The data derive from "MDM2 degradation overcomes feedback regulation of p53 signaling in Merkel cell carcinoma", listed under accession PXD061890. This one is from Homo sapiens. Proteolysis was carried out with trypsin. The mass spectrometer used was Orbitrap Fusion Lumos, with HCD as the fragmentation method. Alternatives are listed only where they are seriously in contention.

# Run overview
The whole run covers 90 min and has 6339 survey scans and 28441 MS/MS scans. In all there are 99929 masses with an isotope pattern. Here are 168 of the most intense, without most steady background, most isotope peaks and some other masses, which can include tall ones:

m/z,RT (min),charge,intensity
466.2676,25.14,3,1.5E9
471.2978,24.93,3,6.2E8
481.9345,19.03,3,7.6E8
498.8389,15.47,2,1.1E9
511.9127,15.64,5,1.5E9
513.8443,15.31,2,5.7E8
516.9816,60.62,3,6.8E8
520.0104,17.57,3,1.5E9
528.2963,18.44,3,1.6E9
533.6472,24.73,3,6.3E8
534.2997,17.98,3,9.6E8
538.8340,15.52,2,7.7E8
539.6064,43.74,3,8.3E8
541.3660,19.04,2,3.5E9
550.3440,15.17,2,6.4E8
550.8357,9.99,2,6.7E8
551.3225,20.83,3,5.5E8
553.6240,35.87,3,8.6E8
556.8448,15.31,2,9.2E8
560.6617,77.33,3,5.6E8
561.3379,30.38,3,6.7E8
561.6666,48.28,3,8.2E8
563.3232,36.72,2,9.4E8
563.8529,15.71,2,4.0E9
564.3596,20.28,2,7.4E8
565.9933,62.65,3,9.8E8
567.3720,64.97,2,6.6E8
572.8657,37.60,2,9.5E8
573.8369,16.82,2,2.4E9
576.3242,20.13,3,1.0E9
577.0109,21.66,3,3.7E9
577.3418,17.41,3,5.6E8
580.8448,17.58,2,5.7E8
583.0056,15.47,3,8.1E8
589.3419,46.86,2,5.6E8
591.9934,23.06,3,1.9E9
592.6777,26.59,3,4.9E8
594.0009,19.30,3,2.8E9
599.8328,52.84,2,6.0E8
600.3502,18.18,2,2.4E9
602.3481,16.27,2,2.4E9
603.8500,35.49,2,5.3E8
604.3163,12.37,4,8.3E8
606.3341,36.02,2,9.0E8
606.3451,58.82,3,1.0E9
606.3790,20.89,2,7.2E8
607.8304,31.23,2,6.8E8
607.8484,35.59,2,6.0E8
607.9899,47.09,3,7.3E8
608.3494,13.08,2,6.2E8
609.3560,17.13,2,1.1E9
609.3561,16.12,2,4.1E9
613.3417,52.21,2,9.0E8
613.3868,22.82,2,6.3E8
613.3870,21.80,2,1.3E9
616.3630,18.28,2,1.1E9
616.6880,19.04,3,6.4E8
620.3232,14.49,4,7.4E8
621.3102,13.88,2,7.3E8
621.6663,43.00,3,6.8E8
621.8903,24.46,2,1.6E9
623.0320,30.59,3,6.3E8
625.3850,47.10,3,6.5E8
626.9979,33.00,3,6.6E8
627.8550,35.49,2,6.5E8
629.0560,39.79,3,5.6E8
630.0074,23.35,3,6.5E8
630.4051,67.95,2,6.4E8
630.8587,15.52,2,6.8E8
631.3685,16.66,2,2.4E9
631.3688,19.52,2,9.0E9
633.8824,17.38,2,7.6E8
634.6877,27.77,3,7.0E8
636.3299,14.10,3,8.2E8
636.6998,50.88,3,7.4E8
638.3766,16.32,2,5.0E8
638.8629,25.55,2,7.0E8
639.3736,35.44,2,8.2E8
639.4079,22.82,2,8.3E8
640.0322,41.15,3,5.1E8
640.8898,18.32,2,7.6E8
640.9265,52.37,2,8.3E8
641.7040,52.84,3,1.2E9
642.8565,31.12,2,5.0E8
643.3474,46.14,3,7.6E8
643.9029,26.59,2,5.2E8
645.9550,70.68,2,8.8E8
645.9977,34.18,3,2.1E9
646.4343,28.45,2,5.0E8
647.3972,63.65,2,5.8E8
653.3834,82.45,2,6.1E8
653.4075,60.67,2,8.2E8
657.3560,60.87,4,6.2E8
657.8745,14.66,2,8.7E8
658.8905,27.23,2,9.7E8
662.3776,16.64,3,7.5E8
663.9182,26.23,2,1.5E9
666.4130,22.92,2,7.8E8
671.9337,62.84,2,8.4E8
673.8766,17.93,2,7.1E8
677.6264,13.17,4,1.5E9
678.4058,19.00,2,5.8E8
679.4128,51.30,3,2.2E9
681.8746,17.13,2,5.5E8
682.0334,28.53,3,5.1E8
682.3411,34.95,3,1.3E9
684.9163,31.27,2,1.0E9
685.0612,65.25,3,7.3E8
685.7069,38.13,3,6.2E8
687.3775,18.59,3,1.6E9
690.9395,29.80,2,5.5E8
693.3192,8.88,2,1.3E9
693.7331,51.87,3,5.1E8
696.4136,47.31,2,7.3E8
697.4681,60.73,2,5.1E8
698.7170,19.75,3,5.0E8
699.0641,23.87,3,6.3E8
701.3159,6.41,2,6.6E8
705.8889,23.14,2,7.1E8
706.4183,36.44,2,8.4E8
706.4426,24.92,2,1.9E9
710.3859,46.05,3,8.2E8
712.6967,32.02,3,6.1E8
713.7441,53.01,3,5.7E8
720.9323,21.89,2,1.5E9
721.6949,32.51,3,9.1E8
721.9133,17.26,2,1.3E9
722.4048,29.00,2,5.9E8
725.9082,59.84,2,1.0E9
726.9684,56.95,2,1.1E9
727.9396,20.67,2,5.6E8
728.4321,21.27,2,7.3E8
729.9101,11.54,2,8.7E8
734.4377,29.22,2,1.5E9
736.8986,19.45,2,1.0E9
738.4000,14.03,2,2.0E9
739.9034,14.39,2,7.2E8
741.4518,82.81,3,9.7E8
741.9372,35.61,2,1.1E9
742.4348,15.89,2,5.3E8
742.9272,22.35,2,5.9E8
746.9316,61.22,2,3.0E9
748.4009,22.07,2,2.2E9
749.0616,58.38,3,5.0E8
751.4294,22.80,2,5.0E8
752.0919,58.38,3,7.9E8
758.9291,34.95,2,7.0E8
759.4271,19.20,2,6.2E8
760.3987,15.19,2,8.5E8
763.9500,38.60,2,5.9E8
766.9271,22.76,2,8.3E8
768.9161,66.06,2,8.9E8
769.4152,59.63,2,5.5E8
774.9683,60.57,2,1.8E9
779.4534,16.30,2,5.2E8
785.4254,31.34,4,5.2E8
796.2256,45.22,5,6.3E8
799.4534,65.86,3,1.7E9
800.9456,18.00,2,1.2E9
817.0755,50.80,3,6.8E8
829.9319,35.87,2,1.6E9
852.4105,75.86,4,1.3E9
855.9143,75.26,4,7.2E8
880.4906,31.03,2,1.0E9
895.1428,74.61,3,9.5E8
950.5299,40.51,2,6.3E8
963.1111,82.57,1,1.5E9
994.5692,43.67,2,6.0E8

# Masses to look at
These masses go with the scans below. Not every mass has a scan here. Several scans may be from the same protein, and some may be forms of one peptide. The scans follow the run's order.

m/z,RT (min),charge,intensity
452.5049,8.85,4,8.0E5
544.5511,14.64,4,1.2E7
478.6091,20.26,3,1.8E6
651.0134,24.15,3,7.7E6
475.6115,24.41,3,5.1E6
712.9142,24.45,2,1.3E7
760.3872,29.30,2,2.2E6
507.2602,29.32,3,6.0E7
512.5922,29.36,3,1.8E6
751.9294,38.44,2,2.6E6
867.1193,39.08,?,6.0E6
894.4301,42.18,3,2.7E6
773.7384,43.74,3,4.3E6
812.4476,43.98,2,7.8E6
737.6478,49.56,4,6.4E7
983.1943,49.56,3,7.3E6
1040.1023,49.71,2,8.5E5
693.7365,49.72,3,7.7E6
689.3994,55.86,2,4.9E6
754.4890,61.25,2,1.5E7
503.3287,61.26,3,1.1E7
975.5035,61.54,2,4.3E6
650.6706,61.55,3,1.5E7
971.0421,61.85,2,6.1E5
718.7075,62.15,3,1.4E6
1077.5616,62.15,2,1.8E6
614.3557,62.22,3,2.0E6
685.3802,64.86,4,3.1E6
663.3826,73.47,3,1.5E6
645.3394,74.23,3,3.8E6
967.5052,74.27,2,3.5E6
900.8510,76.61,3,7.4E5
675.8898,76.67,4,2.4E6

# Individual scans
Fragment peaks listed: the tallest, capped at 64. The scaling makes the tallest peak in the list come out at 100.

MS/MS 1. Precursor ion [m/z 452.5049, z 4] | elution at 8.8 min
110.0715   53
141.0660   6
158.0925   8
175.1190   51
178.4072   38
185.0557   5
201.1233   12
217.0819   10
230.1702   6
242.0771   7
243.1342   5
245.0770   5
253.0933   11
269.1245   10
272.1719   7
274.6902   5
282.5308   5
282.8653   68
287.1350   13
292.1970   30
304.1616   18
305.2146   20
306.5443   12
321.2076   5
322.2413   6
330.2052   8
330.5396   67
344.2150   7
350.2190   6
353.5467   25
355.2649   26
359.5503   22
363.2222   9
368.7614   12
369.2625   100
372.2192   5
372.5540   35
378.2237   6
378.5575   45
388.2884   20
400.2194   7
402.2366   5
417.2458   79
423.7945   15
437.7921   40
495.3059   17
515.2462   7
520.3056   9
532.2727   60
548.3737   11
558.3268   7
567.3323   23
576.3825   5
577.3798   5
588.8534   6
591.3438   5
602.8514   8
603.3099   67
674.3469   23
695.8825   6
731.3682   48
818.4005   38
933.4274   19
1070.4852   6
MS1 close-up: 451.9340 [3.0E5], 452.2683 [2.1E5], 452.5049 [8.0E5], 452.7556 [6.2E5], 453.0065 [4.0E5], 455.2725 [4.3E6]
Labelled peaks:
110.0715 immonium H
158.0925 y1-NH3+
175.1190 y1+
243.1342 internal LE
253.0933 internal HD
287.1350 y2-NH3+
292.1970 b2+++
304.1616 y2+
305.2146 intact tag
330.5396 b3+++
359.5503 b4+++
369.2625 b1++
378.5575 b5+++
400.2194 y3-NH3+
402.2366 b6+++
417.2458 y3+
437.7921 b2++
495.3059 b3++
515.2462 y4-NH3+
532.2727 y4+
558.3268 b5-H2O++
567.3323 b5++
602.8514 b6++
603.3099 y5+
674.3469 y6+
695.8825 b8++
731.3682 y7+
818.4005 y8+
933.4274 y9+
1070.4852 y10+
Suggested sequence: [+304.2071]-K[+304.2071]HDSGAADLER
Match confidence: confident, 99%

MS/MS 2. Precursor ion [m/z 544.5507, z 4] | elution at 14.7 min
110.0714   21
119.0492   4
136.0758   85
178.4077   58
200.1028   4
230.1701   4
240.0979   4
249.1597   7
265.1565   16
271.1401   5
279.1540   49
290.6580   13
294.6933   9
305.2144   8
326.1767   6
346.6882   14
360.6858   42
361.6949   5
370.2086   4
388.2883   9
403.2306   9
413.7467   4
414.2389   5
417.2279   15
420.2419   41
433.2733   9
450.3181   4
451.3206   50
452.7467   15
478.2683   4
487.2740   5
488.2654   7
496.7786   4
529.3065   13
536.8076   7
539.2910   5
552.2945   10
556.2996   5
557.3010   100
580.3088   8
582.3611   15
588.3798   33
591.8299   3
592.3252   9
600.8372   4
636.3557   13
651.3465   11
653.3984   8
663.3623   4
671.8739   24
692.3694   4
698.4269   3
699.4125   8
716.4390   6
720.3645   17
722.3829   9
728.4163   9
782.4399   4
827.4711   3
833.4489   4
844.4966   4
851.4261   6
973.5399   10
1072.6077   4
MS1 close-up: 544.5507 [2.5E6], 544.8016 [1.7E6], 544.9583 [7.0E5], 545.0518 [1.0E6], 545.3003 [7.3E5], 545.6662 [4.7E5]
Labelled peaks:
110.0714 immonium H
136.0758 immonium Y
200.1028 internal AQ
271.1401 internal AAQ
279.1540 b2++
294.6933 y2++
305.2144 intact tag
360.6858 b3++
370.2086 internal AAQV
414.2389 y4-NH3++
417.2279 b4++
420.2419 b1+
451.3206 y1+
452.7467 b5++
478.2683 y5-H2O++
487.2740 y5++
488.2654 b6++
529.3065 a2+
536.8076 y6++
539.2910 b2-H2O+
552.2945 b7++
557.3010 b2+
588.3798 y2+
591.8299 y7-H2O++
592.3252 y7-NH3++
600.8372 y7++
636.3557 y8++
663.3623 y9-NH3++
671.8739 y9++
692.3694 a3+
698.4269 y3-H2O+
699.4125 y3-NH3+
716.4390 y3+
720.3645 b3+
728.4163 y10++
827.4711 y4-NH3+
833.4489 b4+
844.4966 y4+
973.5399 y5+
1072.6077 y6+
Suggested sequence: [+304.2071]-DHYIAAQVEQQHK[+304.2071]
Match confidence: confident, 99%
Looks chimeric with: [+304.2071]-QM[+15.9949]AAEEAMK[+304.2071], charge 3, m/z 544.96; its peaks: b2+ 580.3088, y2+ 582.3611, b3+ 651.3465, y3+ 653.3984, b4+ 722.3829, y4+ 782.4399, b5+ 851.4261

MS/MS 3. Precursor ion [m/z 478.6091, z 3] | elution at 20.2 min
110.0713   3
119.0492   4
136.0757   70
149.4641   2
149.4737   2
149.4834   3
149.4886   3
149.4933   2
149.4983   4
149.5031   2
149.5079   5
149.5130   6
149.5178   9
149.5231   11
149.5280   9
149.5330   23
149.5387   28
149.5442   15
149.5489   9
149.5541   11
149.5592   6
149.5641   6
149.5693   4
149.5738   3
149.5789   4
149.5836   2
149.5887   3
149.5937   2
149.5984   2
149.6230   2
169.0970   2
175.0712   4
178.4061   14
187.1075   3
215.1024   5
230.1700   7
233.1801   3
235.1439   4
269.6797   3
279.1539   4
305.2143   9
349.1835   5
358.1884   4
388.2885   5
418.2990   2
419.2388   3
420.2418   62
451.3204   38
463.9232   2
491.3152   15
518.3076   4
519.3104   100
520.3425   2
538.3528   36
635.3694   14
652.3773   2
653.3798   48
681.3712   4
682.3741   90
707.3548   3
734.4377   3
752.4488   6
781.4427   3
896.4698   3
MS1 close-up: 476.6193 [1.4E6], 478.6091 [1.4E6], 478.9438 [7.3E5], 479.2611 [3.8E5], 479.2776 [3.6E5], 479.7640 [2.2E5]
Labelled peaks:
136.0757 immonium Y
187.1075 internal VD-CO
215.1024 internal VD
269.6797 y2++
305.2143 intact tag
420.2418 b1+
451.3204 y1+
491.3152 a2+
519.3104 b2+
520.3425 y2-H2O+
538.3528 y2+
635.3694 y3-H2O+
653.3798 y3+
682.3741 b3+
734.4377 y4-H2O+
752.4488 y4+
781.4427 b4+
896.4698 b5+
Suggested sequence: [+304.2071]-DVYVDSK[+304.2071]
Match confidence: confident, 99%

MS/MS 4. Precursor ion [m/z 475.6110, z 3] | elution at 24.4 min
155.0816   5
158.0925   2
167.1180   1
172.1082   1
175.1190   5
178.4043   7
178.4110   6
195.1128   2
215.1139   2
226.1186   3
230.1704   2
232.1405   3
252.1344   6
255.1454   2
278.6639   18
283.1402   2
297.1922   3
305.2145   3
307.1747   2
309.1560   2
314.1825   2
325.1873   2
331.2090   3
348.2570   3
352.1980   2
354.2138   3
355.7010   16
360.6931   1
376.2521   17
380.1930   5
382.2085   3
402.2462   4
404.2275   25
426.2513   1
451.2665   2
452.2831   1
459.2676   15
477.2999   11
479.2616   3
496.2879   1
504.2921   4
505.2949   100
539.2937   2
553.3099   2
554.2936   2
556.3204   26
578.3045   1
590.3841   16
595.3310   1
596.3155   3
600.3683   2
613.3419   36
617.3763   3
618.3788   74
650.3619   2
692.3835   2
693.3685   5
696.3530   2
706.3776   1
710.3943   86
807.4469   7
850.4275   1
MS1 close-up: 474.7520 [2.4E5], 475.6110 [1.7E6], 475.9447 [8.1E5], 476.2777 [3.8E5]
Labelled peaks:
155.0816 internal PG
158.0925 y1-NH3+
167.1180 internal PP-CO
175.1190 y1+
195.1128 internal PP
215.1139 y2-NH3+
226.1186 internal PGA
232.1405 y2+
252.1344 internal PPG
278.6639 y6++
283.1402 internal GPGA
305.2145 intact tag
307.1747 y7++
309.1560 internal PGPG
314.1825 y3-NH3+
325.1873 internal PGAV
331.2090 y3+
348.2570 a1+
355.7010 y8++
376.2521 b1+
380.1930 internal PGPGA
382.2085 internal PGAVG
402.2462 y4+
404.2275 y9++
459.2676 y5+
477.2999 a2+
479.2616 internal PGPGAV
505.2949 b2+
539.2937 y6-NH3+
556.3204 y6+
590.3841 a3+
596.3155 y7-NH3+
600.3683 b3-H2O+
613.3419 y7+
618.3788 b3+
693.3685 y8-NH3+
710.3943 y8+
807.4469 y9+
Suggested sequence: [+304.2071]-AELPPGPGAVGR
Match confidence: confident, 99%

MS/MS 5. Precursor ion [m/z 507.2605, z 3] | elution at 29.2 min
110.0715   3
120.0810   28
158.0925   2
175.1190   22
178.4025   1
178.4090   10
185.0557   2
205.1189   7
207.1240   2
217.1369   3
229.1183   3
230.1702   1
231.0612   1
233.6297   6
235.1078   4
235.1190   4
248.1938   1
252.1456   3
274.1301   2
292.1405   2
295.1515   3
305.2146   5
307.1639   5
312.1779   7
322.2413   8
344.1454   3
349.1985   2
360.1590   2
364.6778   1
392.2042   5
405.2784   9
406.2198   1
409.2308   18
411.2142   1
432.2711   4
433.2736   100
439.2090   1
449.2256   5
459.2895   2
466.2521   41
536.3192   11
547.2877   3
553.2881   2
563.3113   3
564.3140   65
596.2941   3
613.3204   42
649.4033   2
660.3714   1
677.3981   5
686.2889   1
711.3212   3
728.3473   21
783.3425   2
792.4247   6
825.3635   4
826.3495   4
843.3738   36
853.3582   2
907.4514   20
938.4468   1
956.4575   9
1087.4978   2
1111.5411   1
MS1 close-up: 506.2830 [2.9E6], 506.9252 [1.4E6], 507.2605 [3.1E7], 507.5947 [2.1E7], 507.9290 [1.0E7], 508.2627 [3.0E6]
Labelled peaks:
110.0715 immonium H
120.0810 immonium F
158.0925 y1-NH3+
175.1190 y1+
205.1189 y3++
207.1240 internal PH-CO
229.1183 internal LD
231.0612 internal DD
233.6297 y4++
235.1190 internal PH
292.1405 internal GPH
295.1515 y2-NH3+
305.2146 intact tag
307.1639 y5++
312.1779 y2+
344.1454 internal LDD
360.1590 internal MLD
364.6778 y6++
392.2042 y3-NH3+
405.2784 a1+
409.2308 y3+
433.2736 b1+
439.2090 internal FGPH
449.2256 y4-NH3+
466.2521 y4+
536.3192 a2+
547.2877 b2-NH3+
564.3140 b2+
596.2941 y5-NH3+
613.3204 y5+
649.4033 a3+
660.3714 b3-NH3+
677.3981 b3+
711.3212 y6-NH3+
728.3473 y6+
792.4247 b4+
825.3635 y7-H2O+
826.3495 y7-NH3+
843.3738 y7+
907.4514 b5+
938.4468 y8-H2O+
956.4575 y8+
1087.4978 y9+
1111.5411 b7+
Suggested sequence: [+304.2071]-QMLDDFGPHR
Match confidence: confident, 99%

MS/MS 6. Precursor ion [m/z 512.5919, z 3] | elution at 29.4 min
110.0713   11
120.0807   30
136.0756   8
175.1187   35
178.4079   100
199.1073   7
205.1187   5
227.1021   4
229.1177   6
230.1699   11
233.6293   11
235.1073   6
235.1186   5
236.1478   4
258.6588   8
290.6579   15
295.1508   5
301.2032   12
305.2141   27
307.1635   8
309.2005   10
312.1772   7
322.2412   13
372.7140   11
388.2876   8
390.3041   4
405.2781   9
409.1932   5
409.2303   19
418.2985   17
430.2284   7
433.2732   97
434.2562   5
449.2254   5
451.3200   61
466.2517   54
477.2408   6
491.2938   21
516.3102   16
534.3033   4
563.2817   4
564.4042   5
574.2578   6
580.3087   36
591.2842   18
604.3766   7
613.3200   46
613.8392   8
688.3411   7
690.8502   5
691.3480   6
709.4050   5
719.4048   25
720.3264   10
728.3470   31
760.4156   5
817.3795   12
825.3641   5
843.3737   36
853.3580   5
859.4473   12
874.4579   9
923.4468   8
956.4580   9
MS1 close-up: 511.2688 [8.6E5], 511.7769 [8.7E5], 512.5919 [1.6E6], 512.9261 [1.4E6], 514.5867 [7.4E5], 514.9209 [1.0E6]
Compared with scan 5, the neutral mass is about 15.99 Da heavier. Recurring here: that scan's y3++, y4+, y4++, y5+, y5++, y6+, y7+ and y8+. Moved by the same mass: scan 5's b2+ to 580.3087, b5+ to 923.4468.
Labelled peaks:
110.0713 immonium H
120.0807 immonium F
175.1187 y1+
205.1187 y3++
229.1177 internal LD
233.6293 y4++
235.1186 internal PH
295.1508 y2-NH3+
305.2141 intact tag
307.1635 y5++
312.1772 y2+
405.2781 a1+
409.2303 y3+
433.2732 b1+
449.2254 y4-NH3+
466.2517 y4+
516.3102 b2-CH4SO+
563.2817 b2-NH3+
580.3087 b2+
613.3200 y5+
728.3470 y6+
825.3641 y7-H2O+
843.3737 y7+
859.4473 b5-CH4SO+
923.4468 b5+
956.4580 y8+
Suggested sequence: [+304.2071]-QM[+15.9949]LDDFGPHR
Match confidence: confident, 99%

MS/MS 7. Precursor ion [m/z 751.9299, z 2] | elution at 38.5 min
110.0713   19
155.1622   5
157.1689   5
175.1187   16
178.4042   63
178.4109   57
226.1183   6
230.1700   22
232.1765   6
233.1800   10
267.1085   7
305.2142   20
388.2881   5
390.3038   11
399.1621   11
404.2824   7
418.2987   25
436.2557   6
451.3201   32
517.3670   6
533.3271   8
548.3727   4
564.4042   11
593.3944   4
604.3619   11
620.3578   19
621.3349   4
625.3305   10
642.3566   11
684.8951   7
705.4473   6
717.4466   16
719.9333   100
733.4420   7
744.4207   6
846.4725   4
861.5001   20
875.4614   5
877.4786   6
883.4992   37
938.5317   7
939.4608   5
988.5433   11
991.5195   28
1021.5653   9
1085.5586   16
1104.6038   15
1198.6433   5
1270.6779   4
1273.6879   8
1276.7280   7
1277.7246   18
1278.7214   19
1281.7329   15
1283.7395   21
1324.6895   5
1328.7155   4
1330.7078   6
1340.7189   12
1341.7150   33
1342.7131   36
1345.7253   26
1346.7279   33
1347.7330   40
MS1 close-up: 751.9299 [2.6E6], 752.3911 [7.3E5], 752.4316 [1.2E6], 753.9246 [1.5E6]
Labelled peaks:
175.1187 y1+
305.2142 intact tag
390.3038 a1+
418.2987 b1+
620.3578 b3+
625.3305 y5-NH3+
642.3566 y5+
705.4473 a4+
733.4420 b4+
861.5001 b5+
883.4992 y7+
1085.5586 y9+
Suggested sequence: [+304.2071]-LSDLQPQIER
Match confidence: probable, 95%

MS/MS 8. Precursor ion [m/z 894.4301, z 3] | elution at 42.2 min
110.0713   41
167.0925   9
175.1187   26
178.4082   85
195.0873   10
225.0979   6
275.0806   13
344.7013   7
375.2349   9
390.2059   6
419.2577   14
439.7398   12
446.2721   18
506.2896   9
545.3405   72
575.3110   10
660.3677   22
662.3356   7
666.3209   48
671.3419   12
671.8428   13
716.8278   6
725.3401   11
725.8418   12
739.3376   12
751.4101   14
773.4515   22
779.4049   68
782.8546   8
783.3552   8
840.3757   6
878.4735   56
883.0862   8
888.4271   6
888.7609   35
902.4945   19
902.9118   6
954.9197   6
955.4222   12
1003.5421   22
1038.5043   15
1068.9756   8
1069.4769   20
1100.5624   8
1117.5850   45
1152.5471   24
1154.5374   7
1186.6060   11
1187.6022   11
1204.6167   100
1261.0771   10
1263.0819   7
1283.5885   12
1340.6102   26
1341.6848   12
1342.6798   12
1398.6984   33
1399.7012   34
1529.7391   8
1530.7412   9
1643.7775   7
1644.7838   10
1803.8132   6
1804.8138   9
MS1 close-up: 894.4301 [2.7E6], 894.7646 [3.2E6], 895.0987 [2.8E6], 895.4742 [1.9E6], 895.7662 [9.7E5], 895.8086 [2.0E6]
Labelled peaks:
110.0713 immonium H
167.0925 internal GH-CO
175.1187 y1+
195.0873 internal GH
225.0979 internal HS
275.0806 internal C[+57.0215]N
375.2349 y3+
419.2577 b1+
446.2721 y4+
506.2896 b2+
545.3405 y5+
660.3677 y6+
662.3356 y12-H2O++
666.3209 b3+
671.3419 y12++
671.8428 y12++ isotope
739.3376 b10++
751.4101 a4+
773.4515 y7+
779.4049 b4+
782.8546 b11++
783.3552 b11++ isotope
878.4735 b5+
888.4271 precursor-H2O+++
888.7609 precursor-NH3+++
902.4945 y8+
954.9197 b14++
955.4222 b14++ isotope
1003.5421 y9+
1038.5043 b6+
1068.9756 b16++
1100.5624 y10-NH3+
1117.5850 y10+
1152.5471 b7+
1186.6060 y11-H2O+
1187.6022 y11-H2O+ isotope
1204.6167 y11+
1283.5885 b8+
1340.6102 b9+
1341.6848 y12+
1342.6798 y12+ isotope
1398.6984 y13+
1399.7012 y13+ isotope
1529.7391 y14+
1530.7412 y14+ isotope
1643.7775 y15+
1644.7838 y15+ isotope
1803.8132 y16+
1804.8138 y16+ isotope
Suggested sequence: [+304.2071]-NSC[+57.0215]IVC[+57.0215]NMGHSNTEIDVASLR
Match confidence: confident, 99%

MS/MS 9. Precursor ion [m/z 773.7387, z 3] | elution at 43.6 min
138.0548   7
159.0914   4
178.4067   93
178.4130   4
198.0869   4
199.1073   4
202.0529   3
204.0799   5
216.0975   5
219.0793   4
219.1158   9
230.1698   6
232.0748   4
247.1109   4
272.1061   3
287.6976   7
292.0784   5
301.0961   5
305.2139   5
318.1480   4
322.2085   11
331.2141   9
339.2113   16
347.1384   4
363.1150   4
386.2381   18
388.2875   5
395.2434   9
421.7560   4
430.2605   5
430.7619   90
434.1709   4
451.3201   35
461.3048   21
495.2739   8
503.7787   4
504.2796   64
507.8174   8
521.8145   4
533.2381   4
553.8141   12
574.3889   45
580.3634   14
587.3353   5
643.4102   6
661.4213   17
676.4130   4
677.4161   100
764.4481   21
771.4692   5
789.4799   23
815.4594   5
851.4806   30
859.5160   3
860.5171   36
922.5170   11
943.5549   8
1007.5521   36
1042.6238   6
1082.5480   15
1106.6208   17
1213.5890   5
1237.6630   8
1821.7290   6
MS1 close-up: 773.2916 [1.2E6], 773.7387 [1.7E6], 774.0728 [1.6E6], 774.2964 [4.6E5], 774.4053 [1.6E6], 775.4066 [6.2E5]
Labelled peaks:
198.0869 internal SQ-H2O
204.0799 internal C[+57.0215]A-CO
216.0975 internal SQ
219.0793 internal AM[+15.9949]
219.1158 internal M[+15.9949]V-CO
232.0748 internal C[+57.0215]A
247.1109 internal M[+15.9949]V
292.0784 internal MC[+57.0215]
305.2139 intact tag
318.1480 internal AM[+15.9949]V
339.2113 y3++
347.1384 internal QAM[+15.9949]
363.1150 internal MC[+57.0215]A
434.1709 internal SQAM[+15.9949]
451.3201 y1+
461.3048 b2+
574.3889 b3+
580.3634 y2+
643.4102 b4-H2O+
661.4213 b4+
677.4161 y3+
764.4481 y4+
771.4692 b5-H2O+
789.4799 b5+
851.4806 y5+
860.5171 b6+
922.5170 y6+
943.5549 b7-CH4SO+
1007.5521 b7+
1042.6238 b8-CH4SO+
1082.5480 y7+
1106.6208 b8+
1213.5890 y8+
1237.6630 b9+
Suggested sequence: [+304.2071]-GVLSQAM[+15.9949]VMC[+57.0215]ASSPEK[+304.2071]
Match confidence: confident, 99%

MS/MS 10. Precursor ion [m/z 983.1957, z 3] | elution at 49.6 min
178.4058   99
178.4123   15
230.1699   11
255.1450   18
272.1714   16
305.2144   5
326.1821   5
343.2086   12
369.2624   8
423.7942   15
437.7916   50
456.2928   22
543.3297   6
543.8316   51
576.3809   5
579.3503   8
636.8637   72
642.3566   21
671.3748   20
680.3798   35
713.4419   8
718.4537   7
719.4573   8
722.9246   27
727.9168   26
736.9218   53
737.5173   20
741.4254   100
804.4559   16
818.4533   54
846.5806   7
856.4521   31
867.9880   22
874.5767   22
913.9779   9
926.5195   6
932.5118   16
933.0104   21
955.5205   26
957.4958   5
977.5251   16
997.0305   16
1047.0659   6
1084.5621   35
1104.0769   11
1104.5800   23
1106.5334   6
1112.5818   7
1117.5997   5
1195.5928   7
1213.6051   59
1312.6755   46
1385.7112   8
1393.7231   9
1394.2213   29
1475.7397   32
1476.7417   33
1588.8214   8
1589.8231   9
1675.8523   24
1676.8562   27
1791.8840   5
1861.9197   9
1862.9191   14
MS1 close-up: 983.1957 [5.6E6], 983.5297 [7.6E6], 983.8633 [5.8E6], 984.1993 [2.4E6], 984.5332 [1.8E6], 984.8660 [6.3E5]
Labelled peaks:
255.1450 y2-NH3+
272.1714 y2+
305.2144 intact tag
326.1821 y3-NH3+
343.2086 y3+
369.2624 b1++
437.7916 b2++
456.2928 y4+
543.8316 b4++
579.3503 b5++
636.8637 b6++
642.3566 y6+
671.3748 b7-H2O++
680.3798 b7++
727.9168 b8-H2O++
736.9218 b8++
737.5173 b1+
741.4254 y7+
818.4533 b9++
846.5806 a2+
856.4521 y8+
867.9880 b10++
874.5767 b2+
932.5118 b11++
933.0104 b11++ isotope
955.5205 y9+
977.5251 precursor-NH3+++
997.0305 b12++
1084.5621 y10+
1104.0769 b14++
1104.5800 b14++ isotope
1195.5928 y11-H2O+
1213.6051 y11+
1312.6755 y12+
1475.7397 y13+
1476.7417 y13+ isotope
1588.8214 y14+
1589.8231 y14+ isotope
1675.8523 y15+
1676.8562 y15+ isotope
1861.9197 y17+
1862.9191 y17+ isotope
Suggested sequence: [+304.2071]-K[+304.2071]HPDADSLYVEEVDVGEIAPR
Match confidence: confident, 99%

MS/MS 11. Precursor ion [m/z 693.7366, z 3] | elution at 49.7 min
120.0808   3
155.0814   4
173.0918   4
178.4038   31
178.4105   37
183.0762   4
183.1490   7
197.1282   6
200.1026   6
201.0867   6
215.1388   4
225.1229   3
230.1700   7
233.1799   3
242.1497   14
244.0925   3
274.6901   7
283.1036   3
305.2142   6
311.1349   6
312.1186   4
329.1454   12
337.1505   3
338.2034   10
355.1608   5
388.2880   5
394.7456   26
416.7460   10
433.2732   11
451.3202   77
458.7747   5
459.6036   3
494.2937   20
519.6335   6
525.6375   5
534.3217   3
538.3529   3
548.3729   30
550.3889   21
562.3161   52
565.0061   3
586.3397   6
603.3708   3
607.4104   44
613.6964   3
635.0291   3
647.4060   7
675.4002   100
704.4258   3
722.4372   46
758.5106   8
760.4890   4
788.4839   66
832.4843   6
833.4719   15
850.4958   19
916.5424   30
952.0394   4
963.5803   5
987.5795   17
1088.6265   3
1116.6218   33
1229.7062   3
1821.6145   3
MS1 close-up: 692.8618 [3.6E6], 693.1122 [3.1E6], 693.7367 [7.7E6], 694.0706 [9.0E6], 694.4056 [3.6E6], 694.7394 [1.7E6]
Labelled peaks:
173.0918 internal AE-CO
183.0762 internal AE-H2O
200.1026 internal QA
201.0867 internal AE
242.1497 internal IQ
244.0925 internal QN[+0.9840]
305.2142 intact tag
311.1349 internal QAE-H2O
329.1454 internal QAE
433.2732 b1+
451.3202 y1+
534.3217 a2+
550.3889 y2+
562.3161 b2+
607.4104 y3+
647.4060 a3+
675.4002 b3+
704.4258 y4-H2O+
722.4372 y4+
760.4890 a4+
788.4839 b4+
833.4719 y5-NH3+
850.4958 y5+
916.5424 b5+
963.5803 y6+
987.5795 b6+
1088.6265 a7+
1116.6218 b7+
1229.7062 b8+
Suggested sequence: [+304.2071]-QELIQAEIQN[+0.9840]GVK[+304.2071]
Match confidence: confident, 99%

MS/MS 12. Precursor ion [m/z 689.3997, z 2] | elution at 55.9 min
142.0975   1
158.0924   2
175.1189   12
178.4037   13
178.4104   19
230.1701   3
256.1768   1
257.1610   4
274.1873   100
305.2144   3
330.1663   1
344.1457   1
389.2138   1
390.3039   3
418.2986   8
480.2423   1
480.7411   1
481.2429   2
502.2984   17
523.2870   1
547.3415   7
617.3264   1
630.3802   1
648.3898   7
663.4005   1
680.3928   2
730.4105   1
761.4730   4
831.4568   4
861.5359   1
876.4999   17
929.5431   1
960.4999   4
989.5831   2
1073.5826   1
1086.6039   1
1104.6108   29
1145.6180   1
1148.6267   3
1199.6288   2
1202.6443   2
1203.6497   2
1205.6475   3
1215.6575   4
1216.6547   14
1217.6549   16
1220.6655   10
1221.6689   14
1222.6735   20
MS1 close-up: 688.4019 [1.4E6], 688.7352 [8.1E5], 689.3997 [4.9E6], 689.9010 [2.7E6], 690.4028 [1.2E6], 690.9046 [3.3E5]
Labelled peaks:
158.0924 y1-NH3+
175.1189 y1+
256.1768 y2-H2O+
257.1610 y2-NH3+
274.1873 y2+
305.2144 intact tag
330.1663 internal TLD
344.1457 internal DLD
389.2138 y3+
390.3039 a1+
418.2986 b1+
502.2984 y4+
547.3415 b2+
617.3264 y5+
630.3802 b3-H2O+
648.3898 b3+
680.3928 precursor-H2O++
730.4105 y6+
761.4730 b4+
831.4568 y7+
876.4999 b5+
960.4999 y8+
989.5831 b6+
1086.6039 b7-H2O+
1104.6108 b7+
Suggested sequence: [+304.2071]-LETLDLDVR
Match confidence: confident, 99%

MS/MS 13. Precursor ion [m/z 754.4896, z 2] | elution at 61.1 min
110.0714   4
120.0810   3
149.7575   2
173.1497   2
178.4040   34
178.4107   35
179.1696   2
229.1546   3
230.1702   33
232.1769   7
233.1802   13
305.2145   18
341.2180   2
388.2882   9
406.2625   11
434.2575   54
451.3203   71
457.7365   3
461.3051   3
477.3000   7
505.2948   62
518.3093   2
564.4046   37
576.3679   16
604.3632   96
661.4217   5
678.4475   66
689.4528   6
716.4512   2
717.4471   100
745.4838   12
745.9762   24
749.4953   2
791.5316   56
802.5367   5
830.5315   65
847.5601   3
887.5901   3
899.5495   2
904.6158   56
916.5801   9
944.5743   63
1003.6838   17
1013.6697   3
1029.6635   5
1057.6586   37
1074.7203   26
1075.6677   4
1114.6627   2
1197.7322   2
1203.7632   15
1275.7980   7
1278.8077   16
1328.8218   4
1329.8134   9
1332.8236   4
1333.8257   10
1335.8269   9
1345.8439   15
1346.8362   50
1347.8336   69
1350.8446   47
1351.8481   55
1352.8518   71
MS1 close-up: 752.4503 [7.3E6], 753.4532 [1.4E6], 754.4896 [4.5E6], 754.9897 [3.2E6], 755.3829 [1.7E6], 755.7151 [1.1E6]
Labelled peaks:
305.2145 intact tag
341.2180 internal LLN
406.2625 a1+
434.2575 b1+
451.3203 y1+
477.3000 a2+
505.2948 b2+
564.4046 y2+
576.3679 a3+
604.3632 b3+
661.4217 y3-NH3+
678.4475 y3+
689.4528 a4+
717.4471 b4+
745.4838 precursor-H2O++
745.9762 precursor-NH3++
791.5316 y4+
802.5367 a5+
830.5315 b5+
887.5901 y5-NH3+
904.6158 y5+
916.5801 a6+
944.5743 b6+
1003.6838 y6+
1029.6635 a7+
1057.6586 b7+
1074.7203 y7+
Suggested sequence: [+304.2071]-EAVLLNLK[+304.2071]
Match confidence: confident, 99%

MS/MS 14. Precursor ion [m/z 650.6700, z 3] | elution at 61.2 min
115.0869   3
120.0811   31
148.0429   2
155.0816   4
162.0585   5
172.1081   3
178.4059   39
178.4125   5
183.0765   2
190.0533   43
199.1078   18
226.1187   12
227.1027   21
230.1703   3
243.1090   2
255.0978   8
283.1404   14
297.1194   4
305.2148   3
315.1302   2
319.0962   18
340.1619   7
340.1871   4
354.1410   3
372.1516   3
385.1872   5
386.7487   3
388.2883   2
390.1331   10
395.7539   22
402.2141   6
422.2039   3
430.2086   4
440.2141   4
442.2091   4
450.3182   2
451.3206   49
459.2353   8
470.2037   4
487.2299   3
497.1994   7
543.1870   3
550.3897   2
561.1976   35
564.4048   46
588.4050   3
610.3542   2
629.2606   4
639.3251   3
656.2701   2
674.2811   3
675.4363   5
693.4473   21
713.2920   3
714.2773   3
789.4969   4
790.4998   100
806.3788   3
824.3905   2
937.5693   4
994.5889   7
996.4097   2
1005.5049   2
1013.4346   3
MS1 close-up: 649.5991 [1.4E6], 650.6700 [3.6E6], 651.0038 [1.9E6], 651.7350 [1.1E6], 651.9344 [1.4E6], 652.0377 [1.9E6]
Labelled peaks:
120.0811 immonium F
155.0816 internal GP
162.0585 a1+
190.0533 b1+
199.1078 internal PE-CO
226.1187 internal PQ
227.1027 internal PE
243.1090 internal ANG
255.0978 b2-CH4SO+
283.1404 internal GPQ
297.1194 internal EAN-H2O
305.2148 intact tag
315.1302 internal EAN
319.0962 b2+
340.1619 internal GPQG
340.1871 internal PEL
372.1516 internal EANG
386.7487 y4-H2O++
390.1331 b3+
395.7539 y4++
430.2086 internal PQGF
451.3206 y1+
497.1994 b5-CH4SO+
543.1870 b5-H2O+
561.1976 b5+
564.4048 y2+
610.3542 y8++
656.2701 b6-H2O+
674.2811 b6+
675.4363 y3-H2O+
693.4473 y3+
713.2920 b7-H2O+
714.2773 b7-NH3+
790.4998 y4+
937.5693 y5+
994.5889 y6+
996.4097 b10-NH3+
1013.4346 b10+
Suggested sequence: [+42.0106]-M[+15.9949]EANGLGPQGFPELK[+304.2071]
Match confidence: confident, 99%

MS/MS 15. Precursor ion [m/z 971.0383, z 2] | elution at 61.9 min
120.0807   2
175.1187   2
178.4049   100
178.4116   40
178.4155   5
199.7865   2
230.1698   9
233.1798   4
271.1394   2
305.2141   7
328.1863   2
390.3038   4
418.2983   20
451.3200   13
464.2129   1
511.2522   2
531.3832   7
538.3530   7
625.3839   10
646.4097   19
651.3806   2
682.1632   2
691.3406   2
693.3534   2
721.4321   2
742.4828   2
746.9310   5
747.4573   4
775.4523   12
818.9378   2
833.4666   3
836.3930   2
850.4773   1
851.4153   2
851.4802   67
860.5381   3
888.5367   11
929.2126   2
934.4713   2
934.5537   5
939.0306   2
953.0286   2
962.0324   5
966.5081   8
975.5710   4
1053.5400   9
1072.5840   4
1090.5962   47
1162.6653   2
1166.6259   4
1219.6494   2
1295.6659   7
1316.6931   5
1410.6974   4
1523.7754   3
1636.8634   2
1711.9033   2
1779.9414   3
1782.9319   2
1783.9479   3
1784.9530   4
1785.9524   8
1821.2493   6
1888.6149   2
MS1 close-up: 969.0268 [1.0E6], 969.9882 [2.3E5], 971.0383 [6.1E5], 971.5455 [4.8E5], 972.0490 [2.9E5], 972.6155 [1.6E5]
Labelled peaks:
305.2141 intact tag
390.3038 a1+
418.2983 b1+
451.3200 y1+
531.3832 b2+
538.3530 y2+
625.3839 y3+
646.4097 b3+
747.4573 a4+
775.4523 b4+
833.4666 y5-H2O+
851.4802 y5+
860.5381 a5+
888.5367 b5+
962.0324 precursor-H2O++
966.5081 y6+
975.5710 b6+
1053.5400 y7+
1072.5840 b7-H2O+
1090.5962 b7+
1166.6259 y8+
1295.6659 y9+
1316.6931 b9+
1410.6974 y10+
1523.7754 y11+
Suggested sequence: [+304.2071]-LLDELSDPESSK[+304.2071]
Match confidence: confident, 99%

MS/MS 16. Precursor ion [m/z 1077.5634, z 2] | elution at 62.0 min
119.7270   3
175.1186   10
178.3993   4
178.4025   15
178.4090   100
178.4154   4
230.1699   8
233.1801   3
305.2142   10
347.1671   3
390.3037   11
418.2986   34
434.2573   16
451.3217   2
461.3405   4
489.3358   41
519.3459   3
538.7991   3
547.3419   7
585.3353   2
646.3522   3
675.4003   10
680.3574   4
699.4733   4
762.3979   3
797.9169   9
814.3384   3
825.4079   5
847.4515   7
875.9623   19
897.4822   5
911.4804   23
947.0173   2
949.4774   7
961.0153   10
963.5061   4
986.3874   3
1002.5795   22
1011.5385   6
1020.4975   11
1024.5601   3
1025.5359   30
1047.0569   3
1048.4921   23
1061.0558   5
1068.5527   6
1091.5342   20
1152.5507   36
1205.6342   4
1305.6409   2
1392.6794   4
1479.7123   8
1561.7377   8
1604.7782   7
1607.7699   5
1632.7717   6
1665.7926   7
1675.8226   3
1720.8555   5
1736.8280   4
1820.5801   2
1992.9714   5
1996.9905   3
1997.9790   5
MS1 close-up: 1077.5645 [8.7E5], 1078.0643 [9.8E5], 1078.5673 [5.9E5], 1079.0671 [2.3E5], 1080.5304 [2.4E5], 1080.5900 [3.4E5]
Labelled peaks:
175.1186 y1+
305.2142 intact tag
347.1671 y3+
434.2573 b1+
519.3459 a2+
547.3419 b2+
646.3522 y6+
675.4003 b3+
949.4774 y9+
963.5061 b6+
1068.5527 precursor-H2O++
1205.6342 b8+
1305.6409 y12+
1392.6794 y13+
1479.7123 y14+
1607.7699 y15+
1720.8555 y16+
Suggested sequence: [+304.2071]-EIQSSNLETAMSVIGDR
Match confidence: probable, 90%

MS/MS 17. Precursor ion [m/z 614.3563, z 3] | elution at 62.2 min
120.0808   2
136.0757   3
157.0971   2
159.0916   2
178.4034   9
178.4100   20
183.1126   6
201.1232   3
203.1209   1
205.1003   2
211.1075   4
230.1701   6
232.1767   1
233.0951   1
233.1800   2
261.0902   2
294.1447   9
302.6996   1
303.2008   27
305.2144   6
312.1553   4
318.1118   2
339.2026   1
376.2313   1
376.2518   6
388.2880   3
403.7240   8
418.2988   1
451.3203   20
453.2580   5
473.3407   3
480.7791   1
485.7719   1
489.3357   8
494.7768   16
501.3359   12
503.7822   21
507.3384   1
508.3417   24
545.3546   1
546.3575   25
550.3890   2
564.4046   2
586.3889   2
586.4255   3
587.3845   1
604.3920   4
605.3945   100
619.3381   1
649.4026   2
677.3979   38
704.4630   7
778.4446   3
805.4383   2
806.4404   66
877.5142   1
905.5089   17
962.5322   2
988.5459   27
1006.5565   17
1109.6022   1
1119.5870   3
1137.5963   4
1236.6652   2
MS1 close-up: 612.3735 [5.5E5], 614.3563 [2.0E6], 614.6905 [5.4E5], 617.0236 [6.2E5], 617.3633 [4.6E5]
Labelled peaks:
183.1126 internal VT-H2O
201.1232 internal VT
205.1003 internal TM-CO
233.0951 internal TM
261.0902 internal ME
303.2008 y3++
305.2144 intact tag
318.1118 internal GME
376.2518 b1+
451.3203 y1+
489.3357 b2+
508.3417 y2+
546.3575 b3+
587.3845 y3-H2O+
605.3945 y3+
649.4026 a4+
677.3979 b4+
704.4630 y4+
778.4446 a5+
806.4404 b5+
877.5142 a6+
905.5089 b6+
988.5459 b7-H2O+
1006.5565 b7+
1109.6022 a8+
1119.5870 b8-H2O+
1137.5963 b8+
1236.6652 b9+
Suggested sequence: [+304.2071]-ALGMEVTMVPGK[+304.2071]
Match confidence: confident, 99%

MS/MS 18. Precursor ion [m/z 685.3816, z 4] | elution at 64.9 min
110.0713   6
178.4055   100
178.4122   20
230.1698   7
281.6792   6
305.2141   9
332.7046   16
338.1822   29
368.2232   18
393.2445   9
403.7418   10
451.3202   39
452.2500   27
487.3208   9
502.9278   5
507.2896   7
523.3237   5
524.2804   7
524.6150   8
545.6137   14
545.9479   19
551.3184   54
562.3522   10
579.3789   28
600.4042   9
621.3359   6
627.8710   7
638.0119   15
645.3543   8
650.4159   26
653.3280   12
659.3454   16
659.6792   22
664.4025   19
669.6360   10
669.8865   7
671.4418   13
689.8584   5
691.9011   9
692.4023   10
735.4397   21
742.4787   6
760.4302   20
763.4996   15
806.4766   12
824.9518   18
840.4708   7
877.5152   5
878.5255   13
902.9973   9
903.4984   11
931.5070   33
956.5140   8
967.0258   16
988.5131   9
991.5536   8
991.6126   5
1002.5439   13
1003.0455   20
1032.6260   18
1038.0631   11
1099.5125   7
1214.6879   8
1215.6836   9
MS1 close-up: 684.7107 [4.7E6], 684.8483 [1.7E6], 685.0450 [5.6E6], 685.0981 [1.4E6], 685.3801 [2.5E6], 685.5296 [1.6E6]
Labelled peaks: -
Suggested sequence: unassigned

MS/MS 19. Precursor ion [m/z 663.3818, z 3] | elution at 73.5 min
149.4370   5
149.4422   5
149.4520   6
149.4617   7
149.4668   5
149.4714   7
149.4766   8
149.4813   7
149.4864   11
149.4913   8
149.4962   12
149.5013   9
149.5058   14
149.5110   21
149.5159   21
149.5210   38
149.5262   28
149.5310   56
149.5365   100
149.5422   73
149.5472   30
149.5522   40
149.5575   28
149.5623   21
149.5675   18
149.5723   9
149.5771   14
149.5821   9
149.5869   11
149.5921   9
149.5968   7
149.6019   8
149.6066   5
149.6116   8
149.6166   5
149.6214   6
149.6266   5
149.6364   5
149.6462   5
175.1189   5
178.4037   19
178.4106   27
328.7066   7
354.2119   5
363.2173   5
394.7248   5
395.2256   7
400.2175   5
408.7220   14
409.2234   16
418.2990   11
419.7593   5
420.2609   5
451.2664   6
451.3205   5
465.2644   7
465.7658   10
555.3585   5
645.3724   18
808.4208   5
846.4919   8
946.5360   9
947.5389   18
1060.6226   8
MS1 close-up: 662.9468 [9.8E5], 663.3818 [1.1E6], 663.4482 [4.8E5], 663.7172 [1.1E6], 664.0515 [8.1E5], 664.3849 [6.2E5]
Labelled peaks:
175.1189 y1+
328.7066 b3++
408.7220 b4++
418.2990 b1+
451.2664 y3+
465.2644 b5++
555.3585 b2+
645.3724 y5+
946.5360 y8+
Suggested sequence: [+304.2071]-LHTC[+57.0215]LLTSLPPLYR
Match confidence: probable, 90%

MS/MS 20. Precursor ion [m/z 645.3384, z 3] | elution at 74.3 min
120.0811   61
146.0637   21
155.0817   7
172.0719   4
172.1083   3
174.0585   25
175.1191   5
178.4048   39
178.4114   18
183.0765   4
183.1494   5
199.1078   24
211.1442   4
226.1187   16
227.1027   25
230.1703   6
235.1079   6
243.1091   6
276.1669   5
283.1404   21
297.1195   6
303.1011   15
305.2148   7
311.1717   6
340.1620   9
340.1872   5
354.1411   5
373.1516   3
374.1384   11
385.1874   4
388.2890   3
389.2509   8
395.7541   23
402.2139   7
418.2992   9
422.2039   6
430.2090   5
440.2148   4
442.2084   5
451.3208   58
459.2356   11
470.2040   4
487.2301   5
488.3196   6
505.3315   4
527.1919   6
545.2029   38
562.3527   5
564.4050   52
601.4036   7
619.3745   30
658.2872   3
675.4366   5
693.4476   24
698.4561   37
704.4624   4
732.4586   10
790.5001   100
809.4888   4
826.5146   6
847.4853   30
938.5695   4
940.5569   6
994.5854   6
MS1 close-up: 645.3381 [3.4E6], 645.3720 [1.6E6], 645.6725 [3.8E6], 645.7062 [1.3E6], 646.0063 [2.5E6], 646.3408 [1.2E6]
Against scan 14, the neutral mass is about 15.99 Da lighter. The peaks in common include scan 14's y1+, y2+, y3+, y4+, y4++ and y6+. Moved by the same mass: that scan's b1+ to 174.0585, b2+ to 303.1011, b3+ to 374.1384, b5+ to 545.2029, b6+ to 658.2872.
Labelled peaks:
120.0811 immonium F
146.0637 a1+
155.0817 internal GP
172.0719 internal NG
174.0585 b1+
199.1078 internal PE-CO
226.1187 internal PQ
227.1027 internal PE
243.1091 internal ANG
283.1404 internal GPQ
303.1011 b2+
305.2148 intact tag
340.1620 internal GPQG
340.1872 internal PEL
374.1384 b3+
395.7541 y4++
430.2090 internal PQGF
451.3208 y1+
527.1919 b5-H2O+
545.2029 b5+
564.4050 y2+
658.2872 b6+
675.4366 y3-H2O+
693.4476 y3+
790.5001 y4+
994.5854 y6+
Suggested sequence: [+42.0106]-MEANGLGPQGFPELK[+304.2071]
Match confidence: confident, 99%
Looks chimeric with: [+304.2071]-LSGGIDFNQPLVITR, charge 3, m/z 645.37; its peaks: y1+ 175.1191, y2+ 276.1669, y3+ 389.2509, y4+ 488.3196, b2+ 505.3315, b3+ 562.3527, y5+ 601.4036, b4+ 619.3745, y6+ 698.4561, b5+ 732.4586, y7+ 826.5146, b6+ 847.4853, y8+ 940.5569

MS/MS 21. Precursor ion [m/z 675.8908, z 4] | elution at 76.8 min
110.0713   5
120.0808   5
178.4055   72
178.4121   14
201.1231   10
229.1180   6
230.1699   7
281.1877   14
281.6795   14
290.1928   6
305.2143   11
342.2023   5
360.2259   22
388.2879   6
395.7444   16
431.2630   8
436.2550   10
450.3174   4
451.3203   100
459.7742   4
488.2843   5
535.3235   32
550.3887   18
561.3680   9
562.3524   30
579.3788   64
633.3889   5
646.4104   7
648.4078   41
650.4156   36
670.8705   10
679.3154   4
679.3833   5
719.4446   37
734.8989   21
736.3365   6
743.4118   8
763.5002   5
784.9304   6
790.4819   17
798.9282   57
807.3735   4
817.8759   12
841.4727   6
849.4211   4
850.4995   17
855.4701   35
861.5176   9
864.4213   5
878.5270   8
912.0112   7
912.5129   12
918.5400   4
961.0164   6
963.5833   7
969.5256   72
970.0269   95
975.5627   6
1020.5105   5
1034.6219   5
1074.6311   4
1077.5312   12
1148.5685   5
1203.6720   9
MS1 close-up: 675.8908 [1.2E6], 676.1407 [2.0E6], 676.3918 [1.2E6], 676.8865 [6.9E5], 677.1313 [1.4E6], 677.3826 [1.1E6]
Labelled peaks:
110.0713 immonium H
201.1231 internal VE-CO
229.1180 internal VE
281.6795 y2-NH3++
290.1928 y2++
305.2143 intact tag
342.2023 internal LLD
436.2550 b1+
451.3203 y1+
535.3235 b2+
561.3680 y2-H2O+
562.3524 y2-NH3+
579.3788 y2+
633.3889 y3-NH3+
648.4078 b3+
650.4156 y3+
670.8705 b11++
719.4446 b4+
734.8989 b12++
763.5002 y4+
790.4819 b5+
798.9282 b13++
855.4701 b14++
861.5176 b6+
878.5270 y5+
912.0112 b15++
912.5129 b15++ isotope
918.5400 b7+
961.0164 b16-NH3++
969.5256 b16++
970.0269 b16++ isotope
975.5627 b8+
1074.6311 b9+
1203.6720 b10+
Suggested sequence: [+304.2071]-MVLAAAGGVEHQQLLDLAQK[+304.2071]
Match confidence: confident, 99%

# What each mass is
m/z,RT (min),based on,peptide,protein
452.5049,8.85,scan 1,[+304.2071]-K[+304.2071]HDSGAADLER,HYPK
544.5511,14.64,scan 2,[+304.2071]-DHYIAAQVEQQHK[+304.2071],CCNT2
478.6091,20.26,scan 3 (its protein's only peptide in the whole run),[+304.2071]-DVYVDSK[+304.2071],NDUFAF4 (rests on one peptide)
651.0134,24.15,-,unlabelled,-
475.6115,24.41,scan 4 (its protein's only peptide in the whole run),[+304.2071]-AELPPGPGAVGR,EIF2B4 (rests on one peptide)
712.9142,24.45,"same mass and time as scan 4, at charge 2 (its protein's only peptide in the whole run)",[+304.2071]-AELPPGPGAVGR,EIF2B4 (rests on one peptide)
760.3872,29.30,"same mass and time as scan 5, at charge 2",[+304.2071]-QMLDDFGPHR,UROD
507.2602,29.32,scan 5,[+304.2071]-QMLDDFGPHR,UROD
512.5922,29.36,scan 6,[+304.2071]-QM[+15.9949]LDDFGPHR,UROD
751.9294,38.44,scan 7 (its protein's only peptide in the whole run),[+304.2071]-LSDLQPQIER,DMD (rests on one peptide)
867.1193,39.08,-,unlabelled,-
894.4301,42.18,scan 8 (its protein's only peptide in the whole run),[+304.2071]-NSC[+57.0215]IVC[+57.0215]NMGHSNTEIDVASLR,AHCYL2 (rests on one peptide)
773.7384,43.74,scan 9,[+304.2071]-GVLSQAM[+15.9949]VMC[+57.0215]ASSPEK[+304.2071],AIMP1
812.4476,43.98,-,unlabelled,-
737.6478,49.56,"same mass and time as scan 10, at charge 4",[+304.2071]-K[+304.2071]HPDADSLYVEEVDVGEIAPR,AIMP1
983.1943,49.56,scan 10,[+304.2071]-K[+304.2071]HPDADSLYVEEVDVGEIAPR,AIMP1
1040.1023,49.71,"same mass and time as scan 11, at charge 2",[+304.2071]-QELIQAEIQN[+0.9840]GVK[+304.2071],AIMP1
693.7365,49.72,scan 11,[+304.2071]-QELIQAEIQN[+0.9840]GVK[+304.2071],AIMP1
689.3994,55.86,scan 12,[+304.2071]-LETLDLDVR,CCNT2
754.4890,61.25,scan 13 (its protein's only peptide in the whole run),[+304.2071]-EAVLLNLK[+304.2071],MRPL44 (rests on one peptide)
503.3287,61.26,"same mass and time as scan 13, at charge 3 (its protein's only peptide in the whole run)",[+304.2071]-EAVLLNLK[+304.2071],MRPL44 (rests on one peptide)
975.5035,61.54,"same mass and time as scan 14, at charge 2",[+42.0106]-M[+15.9949]EANGLGPQGFPELK[+304.2071],UROD
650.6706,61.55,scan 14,[+42.0106]-M[+15.9949]EANGLGPQGFPELK[+304.2071],UROD
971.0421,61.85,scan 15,[+304.2071]-LLDELSDPESSK[+304.2071],DMXL2
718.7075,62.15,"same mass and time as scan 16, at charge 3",[+304.2071]-EIQSSNLETAMSVIGDR,HYPK
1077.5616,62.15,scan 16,[+304.2071]-EIQSSNLETAMSVIGDR,HYPK
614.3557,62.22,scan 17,[+304.2071]-ALGMEVTMVPGK[+304.2071],UROD
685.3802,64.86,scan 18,unlabelled,-
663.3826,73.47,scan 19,[+304.2071]-LHTC[+57.0215]LLTSLPPLYR,DMXL2
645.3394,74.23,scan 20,[+42.0106]-MEANGLGPQGFPELK[+304.2071],UROD
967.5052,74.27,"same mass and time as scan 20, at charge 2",[+42.0106]-MEANGLGPQGFPELK[+304.2071],UROD
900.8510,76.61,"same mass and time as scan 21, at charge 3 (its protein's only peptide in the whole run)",[+304.2071]-MVLAAAGGVEHQQLLDLAQK[+304.2071],UQCRC1 (rests on one peptide)
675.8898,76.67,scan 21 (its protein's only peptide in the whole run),[+304.2071]-MVLAAAGGVEHQQLLDLAQK[+304.2071],UQCRC1 (rests on one peptide)

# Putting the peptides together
- Scans 1 and 16: 2 peptides of Huntingtin-interacting protein K (HYPK, Q9NX55). These scans cover residues 27-37 and 46-62 of its 121 residues.
- Scans 2 and 12: 2 peptides of Cyclin-T2 (CCNT2, O60583). These scans cover residues 445-466 of its 730 residues.
- Scans 5, 6, 14, 17 and 20: 3 peptides of Uroporphyrinogen decarboxylase (UROD, P06132). These scans cover residues 1-15, 93-104 and 323-332 of its 367 residues.
- Scans 9, 10 and 11: 3 peptides of Aminoacyl tRNA synthase complex-interacting multifunctional protein 1 (AIMP1, Q12904). These scans cover residues 64-76, 167-187 and 220-235 of its 312 residues.
- Scans 15 and 19: 2 peptides of DmX-like protein 2 (DMXL2, Q8TDJ6). These scans cover residues 802-813 and 1575-1588 of its 3036 residues.